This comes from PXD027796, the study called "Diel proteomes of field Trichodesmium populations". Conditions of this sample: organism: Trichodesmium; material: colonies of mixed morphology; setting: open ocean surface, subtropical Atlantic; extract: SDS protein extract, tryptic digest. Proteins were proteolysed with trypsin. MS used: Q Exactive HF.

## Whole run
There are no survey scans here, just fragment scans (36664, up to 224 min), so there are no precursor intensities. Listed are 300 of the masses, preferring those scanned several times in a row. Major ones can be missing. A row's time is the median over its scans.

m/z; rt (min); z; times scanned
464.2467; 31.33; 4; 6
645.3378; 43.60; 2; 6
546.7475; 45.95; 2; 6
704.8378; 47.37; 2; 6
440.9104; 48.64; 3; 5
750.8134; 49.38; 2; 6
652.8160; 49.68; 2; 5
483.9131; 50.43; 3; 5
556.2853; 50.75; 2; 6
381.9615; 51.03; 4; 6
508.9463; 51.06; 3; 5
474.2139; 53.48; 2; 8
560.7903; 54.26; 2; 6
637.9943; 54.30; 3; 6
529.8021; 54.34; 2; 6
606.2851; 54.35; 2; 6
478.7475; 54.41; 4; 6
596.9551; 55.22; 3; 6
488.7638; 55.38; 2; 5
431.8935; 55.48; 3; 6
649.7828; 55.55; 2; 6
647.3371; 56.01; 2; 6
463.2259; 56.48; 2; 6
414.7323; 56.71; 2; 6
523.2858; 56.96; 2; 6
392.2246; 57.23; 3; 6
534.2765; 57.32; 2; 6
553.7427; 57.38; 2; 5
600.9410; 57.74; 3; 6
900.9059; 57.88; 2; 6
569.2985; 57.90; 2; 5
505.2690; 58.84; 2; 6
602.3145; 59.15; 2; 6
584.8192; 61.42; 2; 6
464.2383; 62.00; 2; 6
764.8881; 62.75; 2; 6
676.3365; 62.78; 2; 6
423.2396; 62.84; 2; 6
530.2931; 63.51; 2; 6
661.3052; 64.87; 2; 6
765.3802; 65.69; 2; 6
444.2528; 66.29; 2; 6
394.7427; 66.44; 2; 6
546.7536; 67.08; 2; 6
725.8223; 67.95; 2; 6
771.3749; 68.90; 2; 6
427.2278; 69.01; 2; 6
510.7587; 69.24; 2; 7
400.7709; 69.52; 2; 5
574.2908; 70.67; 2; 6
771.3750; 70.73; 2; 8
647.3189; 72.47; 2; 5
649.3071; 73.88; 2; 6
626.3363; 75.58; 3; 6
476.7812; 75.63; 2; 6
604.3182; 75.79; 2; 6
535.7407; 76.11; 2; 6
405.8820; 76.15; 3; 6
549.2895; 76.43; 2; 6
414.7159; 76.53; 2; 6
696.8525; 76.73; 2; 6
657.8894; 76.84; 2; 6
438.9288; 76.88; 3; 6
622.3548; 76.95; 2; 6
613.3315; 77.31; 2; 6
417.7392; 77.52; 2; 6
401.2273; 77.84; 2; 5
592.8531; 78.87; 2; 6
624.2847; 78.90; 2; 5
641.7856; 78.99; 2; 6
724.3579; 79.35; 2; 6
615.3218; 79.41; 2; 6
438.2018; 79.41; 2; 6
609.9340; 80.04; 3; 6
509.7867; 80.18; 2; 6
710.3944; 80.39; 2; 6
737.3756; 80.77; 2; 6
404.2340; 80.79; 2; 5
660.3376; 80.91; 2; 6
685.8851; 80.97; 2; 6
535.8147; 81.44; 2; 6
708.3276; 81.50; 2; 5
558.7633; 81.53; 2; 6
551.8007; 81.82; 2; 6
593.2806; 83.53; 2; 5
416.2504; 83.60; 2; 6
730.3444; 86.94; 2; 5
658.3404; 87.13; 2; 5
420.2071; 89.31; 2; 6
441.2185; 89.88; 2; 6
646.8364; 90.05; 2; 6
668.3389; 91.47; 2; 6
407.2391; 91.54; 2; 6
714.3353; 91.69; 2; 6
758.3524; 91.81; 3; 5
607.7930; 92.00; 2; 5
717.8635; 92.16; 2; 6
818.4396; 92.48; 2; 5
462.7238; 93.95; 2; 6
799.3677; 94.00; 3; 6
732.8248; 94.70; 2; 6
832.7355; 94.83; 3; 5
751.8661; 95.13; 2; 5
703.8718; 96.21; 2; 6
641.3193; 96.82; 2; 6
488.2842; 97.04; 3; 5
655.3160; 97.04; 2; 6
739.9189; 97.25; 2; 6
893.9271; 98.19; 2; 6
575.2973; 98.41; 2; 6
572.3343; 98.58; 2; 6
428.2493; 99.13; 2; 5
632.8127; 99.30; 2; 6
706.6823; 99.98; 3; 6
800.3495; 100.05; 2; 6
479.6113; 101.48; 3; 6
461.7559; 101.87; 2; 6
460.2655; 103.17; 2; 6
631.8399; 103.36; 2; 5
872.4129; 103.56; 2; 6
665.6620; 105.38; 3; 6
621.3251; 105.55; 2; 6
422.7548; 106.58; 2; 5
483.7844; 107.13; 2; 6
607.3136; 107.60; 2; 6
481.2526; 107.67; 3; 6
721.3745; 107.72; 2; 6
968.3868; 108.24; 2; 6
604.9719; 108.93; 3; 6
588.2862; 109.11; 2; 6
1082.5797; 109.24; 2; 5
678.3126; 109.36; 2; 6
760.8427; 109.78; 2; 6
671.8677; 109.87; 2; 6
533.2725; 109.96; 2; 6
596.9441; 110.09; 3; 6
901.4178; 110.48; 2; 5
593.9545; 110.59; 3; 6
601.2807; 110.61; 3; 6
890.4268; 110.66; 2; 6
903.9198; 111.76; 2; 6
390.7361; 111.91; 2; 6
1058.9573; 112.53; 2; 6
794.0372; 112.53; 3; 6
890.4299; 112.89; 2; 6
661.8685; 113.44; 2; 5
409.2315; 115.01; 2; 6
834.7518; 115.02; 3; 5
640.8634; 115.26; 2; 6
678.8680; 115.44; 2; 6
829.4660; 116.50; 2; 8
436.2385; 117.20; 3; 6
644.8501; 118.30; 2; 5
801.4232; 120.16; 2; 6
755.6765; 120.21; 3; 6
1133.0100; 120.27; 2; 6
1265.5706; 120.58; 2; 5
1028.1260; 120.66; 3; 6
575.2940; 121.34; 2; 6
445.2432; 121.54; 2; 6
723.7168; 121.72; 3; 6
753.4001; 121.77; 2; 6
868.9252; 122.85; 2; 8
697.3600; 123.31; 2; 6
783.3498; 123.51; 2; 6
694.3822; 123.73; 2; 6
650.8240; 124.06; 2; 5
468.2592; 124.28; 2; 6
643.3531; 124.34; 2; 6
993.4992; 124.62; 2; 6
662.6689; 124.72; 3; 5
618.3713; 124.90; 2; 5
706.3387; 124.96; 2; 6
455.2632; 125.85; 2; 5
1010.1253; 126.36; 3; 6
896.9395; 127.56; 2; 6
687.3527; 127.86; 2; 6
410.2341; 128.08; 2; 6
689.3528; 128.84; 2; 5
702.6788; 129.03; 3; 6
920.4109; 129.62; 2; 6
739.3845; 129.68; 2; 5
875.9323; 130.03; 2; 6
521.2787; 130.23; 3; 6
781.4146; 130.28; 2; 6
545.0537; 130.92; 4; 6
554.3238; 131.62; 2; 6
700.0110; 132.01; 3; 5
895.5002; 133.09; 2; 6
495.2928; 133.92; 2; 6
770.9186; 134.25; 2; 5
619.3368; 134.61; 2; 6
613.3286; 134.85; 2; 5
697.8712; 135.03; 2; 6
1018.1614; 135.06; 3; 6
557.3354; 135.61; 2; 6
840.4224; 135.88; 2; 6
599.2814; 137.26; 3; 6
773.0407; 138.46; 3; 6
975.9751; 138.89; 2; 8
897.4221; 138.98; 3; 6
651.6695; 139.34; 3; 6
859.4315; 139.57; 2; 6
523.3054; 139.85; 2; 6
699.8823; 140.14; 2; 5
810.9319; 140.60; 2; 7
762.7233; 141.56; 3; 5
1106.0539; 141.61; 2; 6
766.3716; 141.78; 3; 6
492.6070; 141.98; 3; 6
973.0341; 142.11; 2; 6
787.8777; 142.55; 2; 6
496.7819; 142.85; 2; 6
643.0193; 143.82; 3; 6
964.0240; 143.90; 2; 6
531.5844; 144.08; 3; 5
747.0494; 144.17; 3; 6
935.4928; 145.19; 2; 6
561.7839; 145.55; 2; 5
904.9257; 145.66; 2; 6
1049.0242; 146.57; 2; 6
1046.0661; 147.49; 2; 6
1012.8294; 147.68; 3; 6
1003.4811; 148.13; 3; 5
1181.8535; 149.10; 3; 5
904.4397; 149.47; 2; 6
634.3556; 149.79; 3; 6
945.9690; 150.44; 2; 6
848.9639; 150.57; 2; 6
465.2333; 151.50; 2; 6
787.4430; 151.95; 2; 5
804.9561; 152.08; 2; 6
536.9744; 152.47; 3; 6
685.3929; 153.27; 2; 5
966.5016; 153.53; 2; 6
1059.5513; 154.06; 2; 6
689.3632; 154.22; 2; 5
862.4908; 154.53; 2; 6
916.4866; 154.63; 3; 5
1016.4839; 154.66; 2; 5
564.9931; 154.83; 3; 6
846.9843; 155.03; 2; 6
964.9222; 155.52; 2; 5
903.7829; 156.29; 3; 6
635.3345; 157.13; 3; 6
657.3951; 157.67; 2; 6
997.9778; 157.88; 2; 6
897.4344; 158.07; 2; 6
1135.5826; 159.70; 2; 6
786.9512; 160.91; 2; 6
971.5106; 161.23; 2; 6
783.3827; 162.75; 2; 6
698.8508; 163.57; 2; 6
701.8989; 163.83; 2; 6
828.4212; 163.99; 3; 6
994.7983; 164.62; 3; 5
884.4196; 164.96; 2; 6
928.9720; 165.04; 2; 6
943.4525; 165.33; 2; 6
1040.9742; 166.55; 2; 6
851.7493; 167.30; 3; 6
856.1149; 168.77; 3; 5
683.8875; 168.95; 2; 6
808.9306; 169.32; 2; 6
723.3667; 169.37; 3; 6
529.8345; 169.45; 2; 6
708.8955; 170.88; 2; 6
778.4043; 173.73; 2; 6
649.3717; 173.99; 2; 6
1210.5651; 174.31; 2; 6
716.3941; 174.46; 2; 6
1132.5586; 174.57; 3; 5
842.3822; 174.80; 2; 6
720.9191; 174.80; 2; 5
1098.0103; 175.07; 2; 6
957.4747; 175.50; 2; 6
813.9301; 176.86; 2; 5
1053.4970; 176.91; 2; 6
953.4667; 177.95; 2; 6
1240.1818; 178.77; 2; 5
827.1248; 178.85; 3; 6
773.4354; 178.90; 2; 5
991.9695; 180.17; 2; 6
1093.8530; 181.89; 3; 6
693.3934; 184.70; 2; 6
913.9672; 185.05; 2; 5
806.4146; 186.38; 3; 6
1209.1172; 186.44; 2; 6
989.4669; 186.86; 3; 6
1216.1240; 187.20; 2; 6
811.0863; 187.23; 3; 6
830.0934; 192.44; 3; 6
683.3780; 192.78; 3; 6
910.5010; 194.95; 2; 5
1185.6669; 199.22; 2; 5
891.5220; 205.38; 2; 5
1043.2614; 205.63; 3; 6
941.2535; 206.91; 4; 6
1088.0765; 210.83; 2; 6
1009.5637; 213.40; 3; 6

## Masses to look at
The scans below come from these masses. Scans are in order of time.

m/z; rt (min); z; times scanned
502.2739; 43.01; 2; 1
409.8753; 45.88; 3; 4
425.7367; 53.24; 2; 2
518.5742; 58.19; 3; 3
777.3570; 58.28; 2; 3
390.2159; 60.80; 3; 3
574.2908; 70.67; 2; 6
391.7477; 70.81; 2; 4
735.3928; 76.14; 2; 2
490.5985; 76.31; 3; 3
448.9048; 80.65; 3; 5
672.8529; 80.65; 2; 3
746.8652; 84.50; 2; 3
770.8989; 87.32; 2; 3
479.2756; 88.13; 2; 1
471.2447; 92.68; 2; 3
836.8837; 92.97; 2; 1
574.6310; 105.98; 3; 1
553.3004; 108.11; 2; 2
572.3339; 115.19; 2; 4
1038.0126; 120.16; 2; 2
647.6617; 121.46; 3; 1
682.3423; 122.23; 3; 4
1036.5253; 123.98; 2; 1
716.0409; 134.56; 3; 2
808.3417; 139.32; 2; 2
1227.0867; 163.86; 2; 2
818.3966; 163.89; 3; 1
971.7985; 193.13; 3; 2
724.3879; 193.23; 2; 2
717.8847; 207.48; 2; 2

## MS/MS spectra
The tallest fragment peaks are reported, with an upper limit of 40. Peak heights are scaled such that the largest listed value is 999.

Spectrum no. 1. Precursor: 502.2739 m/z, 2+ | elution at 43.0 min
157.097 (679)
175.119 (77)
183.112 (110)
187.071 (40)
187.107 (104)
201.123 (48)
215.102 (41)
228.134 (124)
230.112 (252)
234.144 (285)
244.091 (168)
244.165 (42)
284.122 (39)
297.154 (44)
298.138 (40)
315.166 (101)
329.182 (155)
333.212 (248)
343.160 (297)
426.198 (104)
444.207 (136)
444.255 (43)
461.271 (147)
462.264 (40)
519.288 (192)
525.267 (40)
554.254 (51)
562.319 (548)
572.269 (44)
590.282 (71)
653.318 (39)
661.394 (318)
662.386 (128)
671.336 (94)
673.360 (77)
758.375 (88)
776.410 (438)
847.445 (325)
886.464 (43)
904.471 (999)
Peptide call: VGADVTQVSK (prob. 0.99)
Assignments: y2 +SK (234.144); y3 +V (333.212); y4 +Q (461.271); y5 +T (562.319); y7 +DV (776.410); y8 +A (847.445); y9 +G (904.471); b2 +VG (157.097); b3 +A (228.134); b4 +D (343.160); b7 +VTQ (671.336); y9-H2O (886.464); b6-H2O (525.267); b7-H2O (653.318); a4 (315.166); internal-VT-H2O (183.112); internal-AD (187.071); internal-VS (187.107); internal-VT (201.123); internal-DV (215.102); internal-TQ (230.112); internal-GAD (244.091); internal-VTQ (329.182); internal-DVTQ (444.207)

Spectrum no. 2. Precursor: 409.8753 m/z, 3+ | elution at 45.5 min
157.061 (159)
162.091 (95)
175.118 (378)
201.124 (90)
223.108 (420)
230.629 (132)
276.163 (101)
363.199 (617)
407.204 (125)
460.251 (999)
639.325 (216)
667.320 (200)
Peptide call: SYRPYTPSTR (prob. 0.99)
Assignments: y1 +R (175.118); y2 +T (276.163); y3 +S (363.199); y4 +P (460.251); y4^2+ (230.629); b3 +SYR (407.204); b5 +PY (667.320); a2 (223.108); a5 (639.325)

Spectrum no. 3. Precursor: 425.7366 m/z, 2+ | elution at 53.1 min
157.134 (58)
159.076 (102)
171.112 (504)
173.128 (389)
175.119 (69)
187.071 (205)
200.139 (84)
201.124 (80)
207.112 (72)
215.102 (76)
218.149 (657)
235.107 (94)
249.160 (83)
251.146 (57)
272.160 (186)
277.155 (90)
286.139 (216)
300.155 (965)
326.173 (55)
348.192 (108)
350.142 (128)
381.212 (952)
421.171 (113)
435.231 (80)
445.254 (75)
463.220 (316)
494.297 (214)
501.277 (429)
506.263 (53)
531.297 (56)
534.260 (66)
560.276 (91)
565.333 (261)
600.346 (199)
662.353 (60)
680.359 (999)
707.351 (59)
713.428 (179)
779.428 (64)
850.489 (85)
Peptide call: AVDAIYAK (prob. 0.99)
Assignments: y2 +AK (218.149); y3 +Y (381.212); y4 +I (494.297); y5 +A (565.333); y6 +D (680.359); y7 +V (779.428); b2 +AV (171.112); b3 +D (286.139); y2-H2O (200.139); y2-NH3 (201.124); y6-H2O (662.353); internal-DA-CO (159.076); internal-DA (187.071); internal-YA-CO (207.112); internal-VD (215.102); internal-YA (235.107); internal-IY-CO (249.160); internal-IY (277.155); internal-DAI (300.155); internal-AIY (348.192); internal-DAIY (463.220)

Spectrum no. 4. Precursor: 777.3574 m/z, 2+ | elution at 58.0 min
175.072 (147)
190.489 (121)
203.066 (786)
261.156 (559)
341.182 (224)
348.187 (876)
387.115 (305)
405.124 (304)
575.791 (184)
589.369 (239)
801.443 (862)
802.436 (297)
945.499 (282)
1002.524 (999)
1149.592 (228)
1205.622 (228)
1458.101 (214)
Peptide call: SDSDFGGSPDKISGGK (prob. 0.99)
Assignments: y3 +GGK (261.156); y4 +S (348.187); y6 +KI (589.369); y8 +PD (801.443); y10 +GS (945.499); y11 +G (1002.524); y12 +F (1149.592); b2 +SD (203.066); b4 +SD (405.124); b4-H2O (387.115); a2 (175.072); internal-PDK (341.182)

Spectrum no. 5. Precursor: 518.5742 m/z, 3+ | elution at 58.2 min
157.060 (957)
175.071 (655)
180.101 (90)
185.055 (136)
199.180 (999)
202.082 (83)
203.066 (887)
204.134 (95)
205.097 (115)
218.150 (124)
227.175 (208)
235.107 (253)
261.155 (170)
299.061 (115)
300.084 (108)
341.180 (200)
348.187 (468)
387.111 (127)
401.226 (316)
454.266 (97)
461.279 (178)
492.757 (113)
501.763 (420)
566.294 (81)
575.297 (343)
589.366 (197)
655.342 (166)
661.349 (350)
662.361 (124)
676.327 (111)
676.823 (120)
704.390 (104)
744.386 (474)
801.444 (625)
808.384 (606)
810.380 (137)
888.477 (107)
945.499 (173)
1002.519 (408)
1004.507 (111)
Same neutral mass as scan 4, in a different charge state and at about the same time. Shared peaks include that scan's b2, y3, y4, y6, y8, y10 and y11.
Peptide call: SDSDFGGSPDKISGGK (prob. 0.99)
Assignments: y2 +GK (204.134); y3 +G (261.155); y4 +S (348.187); y6 +KI (589.366); y7 +D (704.390); y8 +P (801.444); y8^2+ (401.226); y9 +S (888.477); y10 +G (945.499); y11 +G (1002.519); y11^2+ (501.763); y12^2+ +F (575.297); y14^2+ +SD (676.327); b2 +SD (203.066); y11-H2O^2+ (492.757); y12-H2O^2+ (566.294); b2-H2O (185.055); b4-H2O (387.111); a2 (175.071); internal-GGS (202.082); internal-FG (205.097); internal-PDK (341.180); internal-PDKI (454.266); y14^2+ iso1 (676.823)

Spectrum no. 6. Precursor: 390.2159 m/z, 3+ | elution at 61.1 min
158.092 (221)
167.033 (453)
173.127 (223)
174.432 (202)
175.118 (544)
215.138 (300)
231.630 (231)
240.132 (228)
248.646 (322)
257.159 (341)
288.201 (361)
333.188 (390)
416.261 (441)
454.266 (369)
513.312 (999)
Peptide call: KPDLSDPQLR (prob. 0.98)
Assignments: y1 +R (175.118); y2 +L (288.201); y3 +Q (416.261); y4 +P (513.312); y4^2+ (257.159); b4 (454.266); y1-NH3 (158.092); y4-NH3^2+ (248.646)

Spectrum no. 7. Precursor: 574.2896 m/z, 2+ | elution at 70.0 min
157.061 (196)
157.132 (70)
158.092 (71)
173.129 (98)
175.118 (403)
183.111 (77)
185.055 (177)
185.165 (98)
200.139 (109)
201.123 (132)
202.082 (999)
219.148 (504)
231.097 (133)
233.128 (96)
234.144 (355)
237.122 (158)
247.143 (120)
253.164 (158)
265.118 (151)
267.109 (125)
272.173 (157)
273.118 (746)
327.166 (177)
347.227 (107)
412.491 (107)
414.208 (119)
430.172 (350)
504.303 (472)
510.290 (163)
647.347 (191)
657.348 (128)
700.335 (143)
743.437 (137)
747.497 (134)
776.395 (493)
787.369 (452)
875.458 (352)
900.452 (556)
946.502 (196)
Peptide call: SNAVEHYLSK (prob. 0.99)
Assignments: y2 +SK (234.144); y3 +L (347.227); y4 +Y (510.290); y5 +H (647.347); y6 +E (776.395); y7 +V (875.458); y8 +A (946.502); b2 +SN (202.082); b3 +A (273.118); b2-NH3 (185.055); internal-LS-CO (173.129); internal-LS-H2O (183.111); internal-LS (201.123); internal-EH (267.109); internal-EHY (430.172)

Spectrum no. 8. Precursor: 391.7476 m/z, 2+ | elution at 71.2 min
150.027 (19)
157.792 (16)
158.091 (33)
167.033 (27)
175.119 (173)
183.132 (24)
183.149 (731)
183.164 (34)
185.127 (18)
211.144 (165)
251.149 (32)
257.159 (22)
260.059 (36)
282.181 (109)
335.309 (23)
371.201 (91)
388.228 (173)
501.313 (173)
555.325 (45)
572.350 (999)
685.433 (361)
Peptide call: PLANLVR (prob. 0.70) / PIANLVR (prob. 0.25)
The I/L forms fit the peaks equally well.
Assignments for the leading candidate: y1 +R (175.119); y4 +NLV (501.313); y5 +A (572.350); y6 +L (685.433); b2 +PL (211.144); b3 +A (282.181); y1-NH3 (158.091); y2-NH3 (257.159); y5-NH3 (555.325); a2 (183.149); internal-LA (185.127)

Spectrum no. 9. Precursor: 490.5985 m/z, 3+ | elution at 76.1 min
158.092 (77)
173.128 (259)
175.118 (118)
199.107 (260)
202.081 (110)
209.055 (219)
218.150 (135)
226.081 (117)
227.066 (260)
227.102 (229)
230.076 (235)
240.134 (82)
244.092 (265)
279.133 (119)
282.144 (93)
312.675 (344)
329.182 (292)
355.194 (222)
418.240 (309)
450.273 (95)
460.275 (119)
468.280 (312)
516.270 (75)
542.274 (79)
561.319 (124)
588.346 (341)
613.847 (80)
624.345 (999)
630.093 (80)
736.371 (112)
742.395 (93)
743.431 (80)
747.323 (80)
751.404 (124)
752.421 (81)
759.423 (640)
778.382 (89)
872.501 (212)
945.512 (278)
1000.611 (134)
Peptide call: DQPEKLPTTIEAK (prob. 0.99)
Assignments: y2 +AK (218.150); y4 +IE (460.275); y5 +T (561.319); y7 +PT (759.423); y8 +L (872.501); y9 +K (1000.611); y11^2+ +PE (613.847); b2 +DQ (244.092); y3-H2O (329.182); y7-NH3 (742.395); b2-H2O (226.081); b2-NH3 (227.066); internal-PEK (355.194); internal-PEKL (468.280)

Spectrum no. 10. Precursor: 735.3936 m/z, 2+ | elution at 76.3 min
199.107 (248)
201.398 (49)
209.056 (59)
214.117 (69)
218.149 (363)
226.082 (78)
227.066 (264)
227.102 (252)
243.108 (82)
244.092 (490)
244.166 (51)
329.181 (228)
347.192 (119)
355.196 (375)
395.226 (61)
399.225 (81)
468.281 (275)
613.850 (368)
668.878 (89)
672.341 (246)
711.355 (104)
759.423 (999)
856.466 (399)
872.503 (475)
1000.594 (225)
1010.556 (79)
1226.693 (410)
Same neutral mass as scan 9, in a different charge state and at about the same time. The peaks in common include scan 9's b2, y2, y7, y8, y9 and y11^2+.
Peptide call: DQPEKLPTTIEAK (prob. 0.99)
Assignments: y2 +AK (218.149); y3 +E (347.192); y7 (759.423); y8 +L (872.503); y9 +K (1000.594); y11 +PE (1226.693); y11^2+ (613.850); b2 +DQ (244.092); b6 (711.355); y3-H2O (329.181); y12-H2O^2+ (668.878); b2-H2O (226.082); b2-NH3 (227.066); internal-PT (199.107); internal-PE (227.102); internal-PEK (355.196); internal-PEKL (468.281)

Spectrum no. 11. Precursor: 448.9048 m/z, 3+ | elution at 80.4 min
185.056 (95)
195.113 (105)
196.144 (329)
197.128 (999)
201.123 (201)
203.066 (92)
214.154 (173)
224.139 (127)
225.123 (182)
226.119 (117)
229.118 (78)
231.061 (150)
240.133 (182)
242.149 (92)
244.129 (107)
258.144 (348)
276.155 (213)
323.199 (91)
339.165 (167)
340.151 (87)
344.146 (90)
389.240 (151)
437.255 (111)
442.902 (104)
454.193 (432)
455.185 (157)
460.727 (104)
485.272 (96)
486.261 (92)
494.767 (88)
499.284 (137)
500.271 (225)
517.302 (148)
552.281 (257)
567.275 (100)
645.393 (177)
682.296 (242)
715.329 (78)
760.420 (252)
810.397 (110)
Peptide call: QLDDLDKQIEK (prob. 0.99)
Assignments: y2 +EK (276.155); y3 +I (389.240); y4 +Q (517.302); y5 +K (645.393); y5^2+ (323.199); y6 +D (760.420); y7^2+ +L (437.255); y8^2+ +D (494.767); y9^2+ +D (552.281); b2 +QL (242.149); y2-H2O (258.144); y4-H2O (499.284); y4-NH3 (500.271); b2-H2O (224.139); b2-NH3 (225.123); b3-H2O (339.165); b3-NH3 (340.151); b4-H2O (454.193); b5-H2O (567.275); b6-H2O (682.296); b7-H2O (810.397); a2 (214.154); p-H2O^3+ (442.902); internal-LD-CO (201.123); internal-DD-CO (203.066); internal-LD (229.118); internal-DD (231.061); internal-DK (244.129); internal-LDD (344.146); internal-LDKQ (485.272)

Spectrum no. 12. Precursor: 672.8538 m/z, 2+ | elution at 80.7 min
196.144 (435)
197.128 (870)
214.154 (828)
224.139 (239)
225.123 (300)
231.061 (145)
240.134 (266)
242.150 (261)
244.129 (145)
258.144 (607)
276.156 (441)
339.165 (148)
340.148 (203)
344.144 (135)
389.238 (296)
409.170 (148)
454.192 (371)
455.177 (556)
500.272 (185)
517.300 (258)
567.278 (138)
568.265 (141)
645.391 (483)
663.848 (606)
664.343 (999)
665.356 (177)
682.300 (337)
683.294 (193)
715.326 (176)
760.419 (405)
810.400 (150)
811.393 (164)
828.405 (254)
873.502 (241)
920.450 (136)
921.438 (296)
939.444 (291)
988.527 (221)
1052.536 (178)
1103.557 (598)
Same neutral mass as scan 11, at another charge and at about the same time. Recurring here: that scan's b2, y2, y3, y4, y5 and y6.
Peptide call: QLDDLDKQIEK (prob. 0.99)
Assignments: y2 +EK (276.156); y3 +I (389.238); y4 +Q (517.300); y5 +K (645.391); y6 +D (760.419); y7 +L (873.502); y8 +D (988.527); y9 +D (1103.557); b2 +QL (242.150); b7 (828.405); y2-H2O (258.144); y4-NH3 (500.272); b2-H2O (224.139); b2-NH3 (225.123); b3-H2O (339.165); b3-NH3 (340.148); b4-H2O (454.192); b4-NH3 (455.177); b5-H2O (567.278); b5-NH3 (568.265); b6-H2O (682.300); b6-NH3 (683.294); b7-H2O (810.400); b8-NH3 (939.444); a2 (214.154); p-H2O^2+ (663.848); p-NH3^2+ (664.343); internal-DD (231.061); internal-DK (244.129); internal-LDD (344.144)

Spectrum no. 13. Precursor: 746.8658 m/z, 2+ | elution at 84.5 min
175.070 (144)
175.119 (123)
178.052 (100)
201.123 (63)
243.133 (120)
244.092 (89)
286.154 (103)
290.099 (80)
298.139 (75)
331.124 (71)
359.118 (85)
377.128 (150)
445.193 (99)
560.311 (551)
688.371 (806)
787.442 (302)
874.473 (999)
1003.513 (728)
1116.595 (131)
Peptide call: SSSDLESVQGSIQR (prob. 0.50) / SSSDLESVQGSLQR (prob. 0.50)
The I/L forms fit the peaks equally well.
Assignments for the leading candidate: y1 +R (175.119); y5 (560.311); y6 +Q (688.371); y7 +V (787.442); y8 +S (874.473); y9 +E (1003.513); y10 +L (1116.595); b2 +SS (175.070); b4 +SD (377.128); y2-NH3 (286.154); b3-H2O (244.092); b4-H2O (359.118); internal-SI (201.123); internal-LE (243.133); internal-SSD (290.099); internal-SDLE (445.193)

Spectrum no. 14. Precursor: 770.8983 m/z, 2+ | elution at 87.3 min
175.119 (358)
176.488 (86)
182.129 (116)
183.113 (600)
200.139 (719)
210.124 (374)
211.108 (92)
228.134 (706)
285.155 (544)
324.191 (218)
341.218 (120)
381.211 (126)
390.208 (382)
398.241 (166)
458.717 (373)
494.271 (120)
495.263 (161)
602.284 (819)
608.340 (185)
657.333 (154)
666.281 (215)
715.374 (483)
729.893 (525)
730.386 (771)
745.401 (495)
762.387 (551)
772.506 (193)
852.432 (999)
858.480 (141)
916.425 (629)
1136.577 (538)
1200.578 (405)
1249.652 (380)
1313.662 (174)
Peptide call: QVLGNIHVM[+15.9949]E[+14.0157]SQR (prob. 0.30)
Assignments: y1 +R (175.119); y3 +SQ (390.208); y7 (916.425); y7^2+ (458.717); y10 +GNI (1200.578); y11 +L (1313.662); y11^2+ (657.333); b2 +QV (228.134); b3 +L (341.218); b4 +G (398.241); y6-CH4SO (715.374); y7-CH4SO (852.432); y10-CH4SO (1136.577); b2-H2O (210.124); b2-NH3 (211.108); b3-NH3 (324.191); b4-NH3 (381.211); b5-H2O (494.271); b6-NH3 (608.340); b7-NH3 (745.401); a2 (200.139); p-NH3^2+ (762.387); internal-LGN (285.155)

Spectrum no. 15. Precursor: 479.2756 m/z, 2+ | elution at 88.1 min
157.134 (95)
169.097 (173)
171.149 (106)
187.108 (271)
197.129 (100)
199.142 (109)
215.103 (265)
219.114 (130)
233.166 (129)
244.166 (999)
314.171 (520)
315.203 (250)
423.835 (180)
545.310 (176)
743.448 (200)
Peptide call: VDVVMVAPK (prob. 0.99)
Assignments: y2 +PK (244.166); y3 +A (315.203); y5 +MV (545.310); y7 +VV (743.448); b2 +VD (215.103); b3 +V (314.171); a2 (187.108); internal-AP (169.097); internal-VV-CO (171.149); internal-VV (199.142)

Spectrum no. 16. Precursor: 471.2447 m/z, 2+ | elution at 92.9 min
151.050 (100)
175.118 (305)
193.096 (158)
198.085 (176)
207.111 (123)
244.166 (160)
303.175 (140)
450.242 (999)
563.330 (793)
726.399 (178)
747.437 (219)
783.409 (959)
Peptide call: GTGYLFQR (prob. 0.99)
Assignments: y1 +R (175.118); y2 +Q (303.175); y3 +F (450.242); y4 +L (563.330); y5 +Y (726.399); y6 +G (783.409); b3-H2O (198.085)

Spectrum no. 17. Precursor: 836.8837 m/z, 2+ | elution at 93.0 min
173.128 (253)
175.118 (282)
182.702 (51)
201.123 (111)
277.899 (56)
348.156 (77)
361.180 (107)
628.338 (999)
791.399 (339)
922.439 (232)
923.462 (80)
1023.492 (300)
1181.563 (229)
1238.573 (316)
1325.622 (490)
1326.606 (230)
Peptide call: TVM[+15.9949]SGGTTMYPGIADR (prob. 0.99)
Assignments: y1 +R (175.118); y3 +AD (361.180); y6 +PGI (628.338); y7 +Y (791.399); y8 +M (922.439); y9 +T (1023.492); y11 +GT (1181.563); y12 +G (1238.573); y13 +S (1325.622); b2 +TV (201.123); b3 +M[+15.9949] (348.156); a2 (173.128)

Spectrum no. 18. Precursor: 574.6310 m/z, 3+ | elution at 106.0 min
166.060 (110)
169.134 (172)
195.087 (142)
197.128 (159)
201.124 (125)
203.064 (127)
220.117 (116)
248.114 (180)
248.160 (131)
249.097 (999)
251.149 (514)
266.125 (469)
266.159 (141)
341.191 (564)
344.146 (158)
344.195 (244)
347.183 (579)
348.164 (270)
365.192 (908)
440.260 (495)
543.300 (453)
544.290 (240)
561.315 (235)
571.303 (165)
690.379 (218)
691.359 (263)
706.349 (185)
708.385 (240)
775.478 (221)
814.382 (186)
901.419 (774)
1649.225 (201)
Peptide call: QHVPVFISDQMVGHK (prob. 0.99)
Assignments: y3 +GHK (341.191); y4 +V (440.260); y5 +M (571.303); y7 +DQ (814.382); y8 +S (901.419); b2 +QH (266.125); b3 +V (365.192); b5 +PV (561.315); b6 +F (708.385); b12^2+ (691.359); y2-H2O (266.159); b2-H2O (248.114); b2-NH3 (249.097); b3-H2O (347.183); b3-NH3 (348.164); b5-H2O (543.300); b5-NH3 (544.290); b6-H2O (690.379); internal-VP-CO (169.134); internal-GH (195.087); internal-VP (197.128); internal-IS (201.124); internal-PVF (344.195)

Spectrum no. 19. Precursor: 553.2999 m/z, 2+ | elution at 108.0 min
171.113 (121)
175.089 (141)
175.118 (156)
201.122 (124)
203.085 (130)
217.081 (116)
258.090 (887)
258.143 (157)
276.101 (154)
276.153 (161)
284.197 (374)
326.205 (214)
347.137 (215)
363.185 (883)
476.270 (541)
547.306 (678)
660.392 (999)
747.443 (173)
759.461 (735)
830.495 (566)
Peptide call: GSMAVLAISEK (prob. 0.99)
Assignments: y2 +EK (276.153); y3 +S (363.185); y4 +I (476.270); y5 +A (547.306); y6 +L (660.392); y7 +V (759.461); y8 +A (830.495); b3 +GSM (276.101); b4 +A (347.137); y2-H2O (258.143); b3-H2O (258.090); internal-AV (171.113); internal-MA-CO (175.089); internal-IS (201.122); internal-MA (203.085); internal-SE (217.081); internal-AVL (284.197)

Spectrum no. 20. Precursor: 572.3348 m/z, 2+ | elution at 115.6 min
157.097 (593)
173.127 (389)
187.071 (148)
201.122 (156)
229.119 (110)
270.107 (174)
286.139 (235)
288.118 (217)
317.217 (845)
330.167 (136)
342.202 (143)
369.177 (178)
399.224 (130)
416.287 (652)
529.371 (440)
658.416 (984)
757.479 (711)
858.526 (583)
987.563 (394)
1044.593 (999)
Peptide call: VGETVELVGIK (prob. 0.99)
Assignments: y3 +GIK (317.217); y4 +V (416.287); y5 +L (529.371); y6 +E (658.416); y7 +V (757.479); y8 +T (858.526); y9 +E (987.563); y10 +G (1044.593); b2 +VG (157.097); b3 +E (286.139); b4-H2O (369.177); internal-TV-CO (173.127); internal-GE (187.071); internal-TV (201.122); internal-VE (229.119); internal-GET-H2O (270.107); internal-GET (288.118); internal-ETV (330.167); internal-VEL (342.202); internal-ELVG (399.224)

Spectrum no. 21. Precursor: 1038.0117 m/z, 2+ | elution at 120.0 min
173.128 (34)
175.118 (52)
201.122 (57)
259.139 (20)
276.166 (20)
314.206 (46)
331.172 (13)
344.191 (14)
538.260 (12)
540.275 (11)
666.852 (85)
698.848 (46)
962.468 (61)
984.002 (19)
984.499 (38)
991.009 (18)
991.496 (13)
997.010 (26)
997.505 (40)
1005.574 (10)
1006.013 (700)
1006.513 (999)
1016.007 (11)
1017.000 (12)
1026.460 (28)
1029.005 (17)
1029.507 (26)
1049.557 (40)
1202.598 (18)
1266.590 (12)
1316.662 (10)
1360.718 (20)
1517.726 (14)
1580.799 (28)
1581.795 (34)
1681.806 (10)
Peptide call: no peptide assigned

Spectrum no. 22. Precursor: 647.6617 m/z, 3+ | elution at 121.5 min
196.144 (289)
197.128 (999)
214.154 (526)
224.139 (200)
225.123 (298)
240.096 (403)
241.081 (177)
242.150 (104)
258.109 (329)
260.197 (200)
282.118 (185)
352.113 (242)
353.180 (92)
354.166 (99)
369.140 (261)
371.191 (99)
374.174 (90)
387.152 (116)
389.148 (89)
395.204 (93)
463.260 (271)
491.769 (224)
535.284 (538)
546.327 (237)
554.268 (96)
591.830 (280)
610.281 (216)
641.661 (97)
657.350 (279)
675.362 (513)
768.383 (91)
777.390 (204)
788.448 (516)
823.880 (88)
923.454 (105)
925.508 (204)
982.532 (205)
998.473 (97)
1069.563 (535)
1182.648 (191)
Peptide call: QLEQEMLSGHIEGQTLK (prob. 0.98)
Assignments: y2 +LK (260.197); y5 +GQT (546.327); y6 +E (675.362); y7 +I (788.448); y8 +H (925.508); y8^2+ (463.260); y9 +G (982.532); y9^2+ (491.769); y10 +S (1069.563); y10^2+ (535.284); y11 +L (1182.648); y11^2+ (591.830); y12^2+ +M (657.350); b2 +QL (242.150); b3 +E (371.191); y14-NH3^2+ (777.390); b2-H2O (224.139); b2-NH3 (225.123); b3-H2O (353.180); b3-NH3 (354.166); b5-H2O (610.281); b9-H2O (998.473); a2 (214.154); p-H2O^3+ (641.661); internal-EQ-H2O (240.096); internal-EQ (258.109); internal-SGH (282.118); internal-EQE-H2O (369.140); internal-EML (374.174); internal-EQE (387.152); internal-QEM (389.148); internal-LSGH (395.204)

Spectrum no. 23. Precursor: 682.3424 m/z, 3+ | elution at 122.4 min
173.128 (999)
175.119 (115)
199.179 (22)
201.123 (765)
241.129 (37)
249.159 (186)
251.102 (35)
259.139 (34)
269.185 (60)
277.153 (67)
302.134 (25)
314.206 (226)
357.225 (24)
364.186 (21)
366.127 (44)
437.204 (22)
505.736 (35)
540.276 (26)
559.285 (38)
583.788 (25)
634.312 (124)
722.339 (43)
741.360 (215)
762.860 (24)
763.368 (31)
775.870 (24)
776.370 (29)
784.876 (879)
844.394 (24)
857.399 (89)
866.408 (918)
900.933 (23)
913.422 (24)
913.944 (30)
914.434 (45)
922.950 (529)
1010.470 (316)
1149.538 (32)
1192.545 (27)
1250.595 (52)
Peptide call: SLLYSDITRPGGNMYTTR (prob. 0.90)
Assignments: y1 +R (175.119); y4 +YTT (540.276); y13^2+ (741.360); y14^2+ +S (784.876); y15^2+ +Y (866.408); y16^2+ +L (922.950); b2 +SL (201.123); b3 +L (314.206); y2-NH3 (259.139); y14-H2O^2+ (775.870); y14-NH3^2+ (776.370); y15-H2O^2+ (857.399); y16-H2O^2+ (913.944); y16-NH3^2+ (914.434); a2 (173.128); internal-LY-CO (249.159); internal-YS (251.102); internal-LY (277.153); internal-LYS (364.186); internal-YSD (366.127)

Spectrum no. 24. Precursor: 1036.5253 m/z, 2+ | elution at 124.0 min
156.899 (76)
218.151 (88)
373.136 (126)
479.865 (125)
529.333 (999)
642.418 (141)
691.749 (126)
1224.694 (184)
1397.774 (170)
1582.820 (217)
Peptide call: STDSVGQSSPNQELLPLTAK (prob. 0.90)
Assignments: y2 +AK (218.151); y5 +PLT (529.333); y6 +L (642.418); y13 (1397.774); y15 +GQ (1582.820); b4-H2O (373.136)

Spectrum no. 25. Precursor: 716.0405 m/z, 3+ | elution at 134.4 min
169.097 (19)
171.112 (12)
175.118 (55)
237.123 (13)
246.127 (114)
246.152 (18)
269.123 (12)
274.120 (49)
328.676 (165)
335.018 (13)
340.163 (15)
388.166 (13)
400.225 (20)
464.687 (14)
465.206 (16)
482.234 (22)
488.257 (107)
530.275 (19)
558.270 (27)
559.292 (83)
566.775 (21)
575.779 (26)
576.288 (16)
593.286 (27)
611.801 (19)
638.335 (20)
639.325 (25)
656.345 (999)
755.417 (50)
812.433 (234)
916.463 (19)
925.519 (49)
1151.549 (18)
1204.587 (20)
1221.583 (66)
Peptide call: C[+57.0215]LNGLKETYAALGVPAGNAAR (prob. 0.99)
Assignments: y1 +R (175.118); y2 +A (246.152); y5 +GNA (488.257); y6 +A (559.292); y7 +P (656.345); y7^2+ (328.676); y8 +V (755.417); y9 +G (812.433); y10 +L (925.519); b2 +C[+57.0215]L (274.120); b3 +N (388.166); b5 +GL (558.270); b8 +KET (916.463); b10^2+ +YA (575.779); b11 +A (1221.583); y7-NH3 (639.325); b10-H2O^2+ (566.775); a2 (246.127); a5 (530.275); internal-PA (169.097); internal-GL (171.112); internal-PAGN (340.163); internal-PAGNAA (482.234)

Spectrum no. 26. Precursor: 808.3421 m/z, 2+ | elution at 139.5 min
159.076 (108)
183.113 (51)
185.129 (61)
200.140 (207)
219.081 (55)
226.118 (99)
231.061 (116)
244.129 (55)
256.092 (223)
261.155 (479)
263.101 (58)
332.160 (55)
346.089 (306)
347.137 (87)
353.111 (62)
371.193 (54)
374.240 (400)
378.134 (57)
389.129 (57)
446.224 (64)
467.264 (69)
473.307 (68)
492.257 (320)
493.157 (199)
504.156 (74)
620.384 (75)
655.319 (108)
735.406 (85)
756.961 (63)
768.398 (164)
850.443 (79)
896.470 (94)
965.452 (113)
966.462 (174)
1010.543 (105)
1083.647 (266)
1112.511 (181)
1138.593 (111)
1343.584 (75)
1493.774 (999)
Peptide call: GTDDDFDDDFVLNK (prob. 0.99)
Assignments: y2 +NK (261.155); y3 +L (374.240); y4 +V (473.307); y5 +F (620.384); y6 +D (735.406); y8 +DD (965.452); y9 +F (1112.511); b2 +GT (159.076); b4 +DD (389.129); b5 +D (504.156); y2-NH3 (244.129); b3-H2O (256.092); internal-DDD (346.089); internal-DDDF (493.157)

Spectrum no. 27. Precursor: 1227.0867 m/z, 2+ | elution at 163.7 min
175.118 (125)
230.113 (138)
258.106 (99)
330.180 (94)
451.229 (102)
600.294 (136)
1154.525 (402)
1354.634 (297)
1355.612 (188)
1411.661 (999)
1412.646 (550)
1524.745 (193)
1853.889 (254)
Peptide call: no reliable match

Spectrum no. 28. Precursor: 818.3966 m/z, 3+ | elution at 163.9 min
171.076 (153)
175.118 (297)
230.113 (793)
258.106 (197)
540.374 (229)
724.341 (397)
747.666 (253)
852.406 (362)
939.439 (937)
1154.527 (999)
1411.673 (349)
Peptide call: unidentified

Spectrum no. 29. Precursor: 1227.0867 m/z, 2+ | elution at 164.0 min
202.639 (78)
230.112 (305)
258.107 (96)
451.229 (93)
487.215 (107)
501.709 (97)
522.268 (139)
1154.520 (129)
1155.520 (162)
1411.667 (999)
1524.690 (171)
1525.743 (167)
Peptide call: no reliable match

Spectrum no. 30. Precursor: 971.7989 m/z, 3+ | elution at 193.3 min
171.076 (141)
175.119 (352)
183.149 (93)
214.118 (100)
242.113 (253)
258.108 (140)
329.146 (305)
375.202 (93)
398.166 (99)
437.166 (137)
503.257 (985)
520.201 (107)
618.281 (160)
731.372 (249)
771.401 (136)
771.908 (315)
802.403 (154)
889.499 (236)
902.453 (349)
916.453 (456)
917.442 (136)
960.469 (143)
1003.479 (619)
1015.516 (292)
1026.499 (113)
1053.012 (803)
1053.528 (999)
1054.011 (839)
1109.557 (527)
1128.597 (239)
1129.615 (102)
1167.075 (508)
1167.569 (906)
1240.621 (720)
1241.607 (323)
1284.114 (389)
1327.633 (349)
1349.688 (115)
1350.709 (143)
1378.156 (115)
Peptide call: ASTSSFDIVSDFDRQELVNAIDQAER (prob. 0.99)
Assignments: y1 +R (175.119); y3 +AE (375.202); y4 +Q (503.257); y5 +D (618.281); y6 +I (731.372); y7 +A (802.403); y8 +N (916.453); y9 +V (1015.516); y10 +L (1128.597); y13^2+ +RQE (771.401); y15^2+ +FD (902.453); y17^2+ +SD (1003.479); y18^2+ +V (1053.012); y19^2+ +I (1109.557); y20^2+ +D (1167.075); y21^2+ +F (1240.621); y22^2+ +S (1284.114); y23^2+ +S (1327.633); y24^2+ +T (1378.156); b3-H2O (242.113); b4-H2O (329.146); internal-VN (214.118); internal-QE (258.108); internal-SSFD (437.166); y20^2+ iso1 (1167.569)

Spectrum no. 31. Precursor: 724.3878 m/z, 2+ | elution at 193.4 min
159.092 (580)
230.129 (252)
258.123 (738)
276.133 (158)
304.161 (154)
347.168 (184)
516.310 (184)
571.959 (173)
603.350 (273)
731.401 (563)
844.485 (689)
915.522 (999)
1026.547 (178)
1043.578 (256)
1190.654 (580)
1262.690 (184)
Peptide call: WAFQALQSLVER (prob. 0.99)
Assignments: y2 +ER (304.161); y4 +LV (516.310); y5 +S (603.350); y6 +Q (731.401); y7 +L (844.485); y8 +A (915.522); y9 +Q (1043.578); y10 +F (1190.654); b2 +WA (258.123); y9-NH3 (1026.547); a2 (230.129); internal-FQ (276.133); internal-AFQ (347.168); imm. W (159.092)

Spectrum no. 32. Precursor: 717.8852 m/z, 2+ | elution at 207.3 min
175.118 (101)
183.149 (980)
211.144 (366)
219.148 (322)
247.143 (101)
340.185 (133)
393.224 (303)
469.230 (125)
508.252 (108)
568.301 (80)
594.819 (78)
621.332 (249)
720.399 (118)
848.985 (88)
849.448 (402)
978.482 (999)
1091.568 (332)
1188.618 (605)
Peptide call: VFPIEEVIS[+27.9949]AFR (prob. 0.90)
Assignments: y1 +R (175.118); y3 +AF (393.224); y4 +S[+27.9949] (508.252); y5 +I (621.332); y6 +V (720.399); y7 +E (849.448); y8 +E (978.482); y9 +I (1091.568); y10 +P (1188.618); y10^2+ (594.819); b2 +VF (247.143); a2 (219.148); internal-PI-CO (183.149); internal-PI (211.144); internal-PIE (340.185); internal-PIEE (469.230)

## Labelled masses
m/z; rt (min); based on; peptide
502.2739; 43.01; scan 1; VGADVTQVSK
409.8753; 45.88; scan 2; SYRPYTPSTR
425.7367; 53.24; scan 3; AVDAIYAK
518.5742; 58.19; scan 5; SDSDFGGSPDKISGGK
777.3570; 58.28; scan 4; SDSDFGGSPDKISGGK
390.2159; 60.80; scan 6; KPDLSDPQLR
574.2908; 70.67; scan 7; SNAVEHYLSK
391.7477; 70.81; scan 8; PLANLVR (I or L uncertain)
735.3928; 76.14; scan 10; DQPEKLPTTIEAK
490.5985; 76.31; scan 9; DQPEKLPTTIEAK
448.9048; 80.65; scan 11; QLDDLDKQIEK
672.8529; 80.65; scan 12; QLDDLDKQIEK
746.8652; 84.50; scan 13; SSSDLESVQGSIQR (I or L uncertain)
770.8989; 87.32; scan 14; QVLGNIHVM[+15.9949]E[+14.0157]SQR (only a guess)
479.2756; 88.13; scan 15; VDVVMVAPK
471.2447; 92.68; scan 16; GTGYLFQR
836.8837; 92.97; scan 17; TVM[+15.9949]SGGTTMYPGIADR
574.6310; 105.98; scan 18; QHVPVFISDQMVGHK
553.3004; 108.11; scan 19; GSMAVLAISEK
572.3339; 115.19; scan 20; VGETVELVGIK
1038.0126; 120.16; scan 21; unlabelled
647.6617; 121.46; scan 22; QLEQEMLSGHIEGQTLK
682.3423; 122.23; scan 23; SLLYSDITRPGGNMYTTR
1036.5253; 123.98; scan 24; STDSVGQSSPNQELLPLTAK
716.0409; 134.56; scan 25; C[+57.0215]LNGLKETYAALGVPAGNAAR
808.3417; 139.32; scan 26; GTDDDFDDDFVLNK
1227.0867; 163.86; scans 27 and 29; unlabelled
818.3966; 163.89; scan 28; unlabelled
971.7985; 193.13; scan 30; ASTSSFDIVSDFDRQELVNAIDQAER
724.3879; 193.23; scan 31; WAFQALQSLVER
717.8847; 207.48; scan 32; VFPIEEVIS[+27.9949]AFR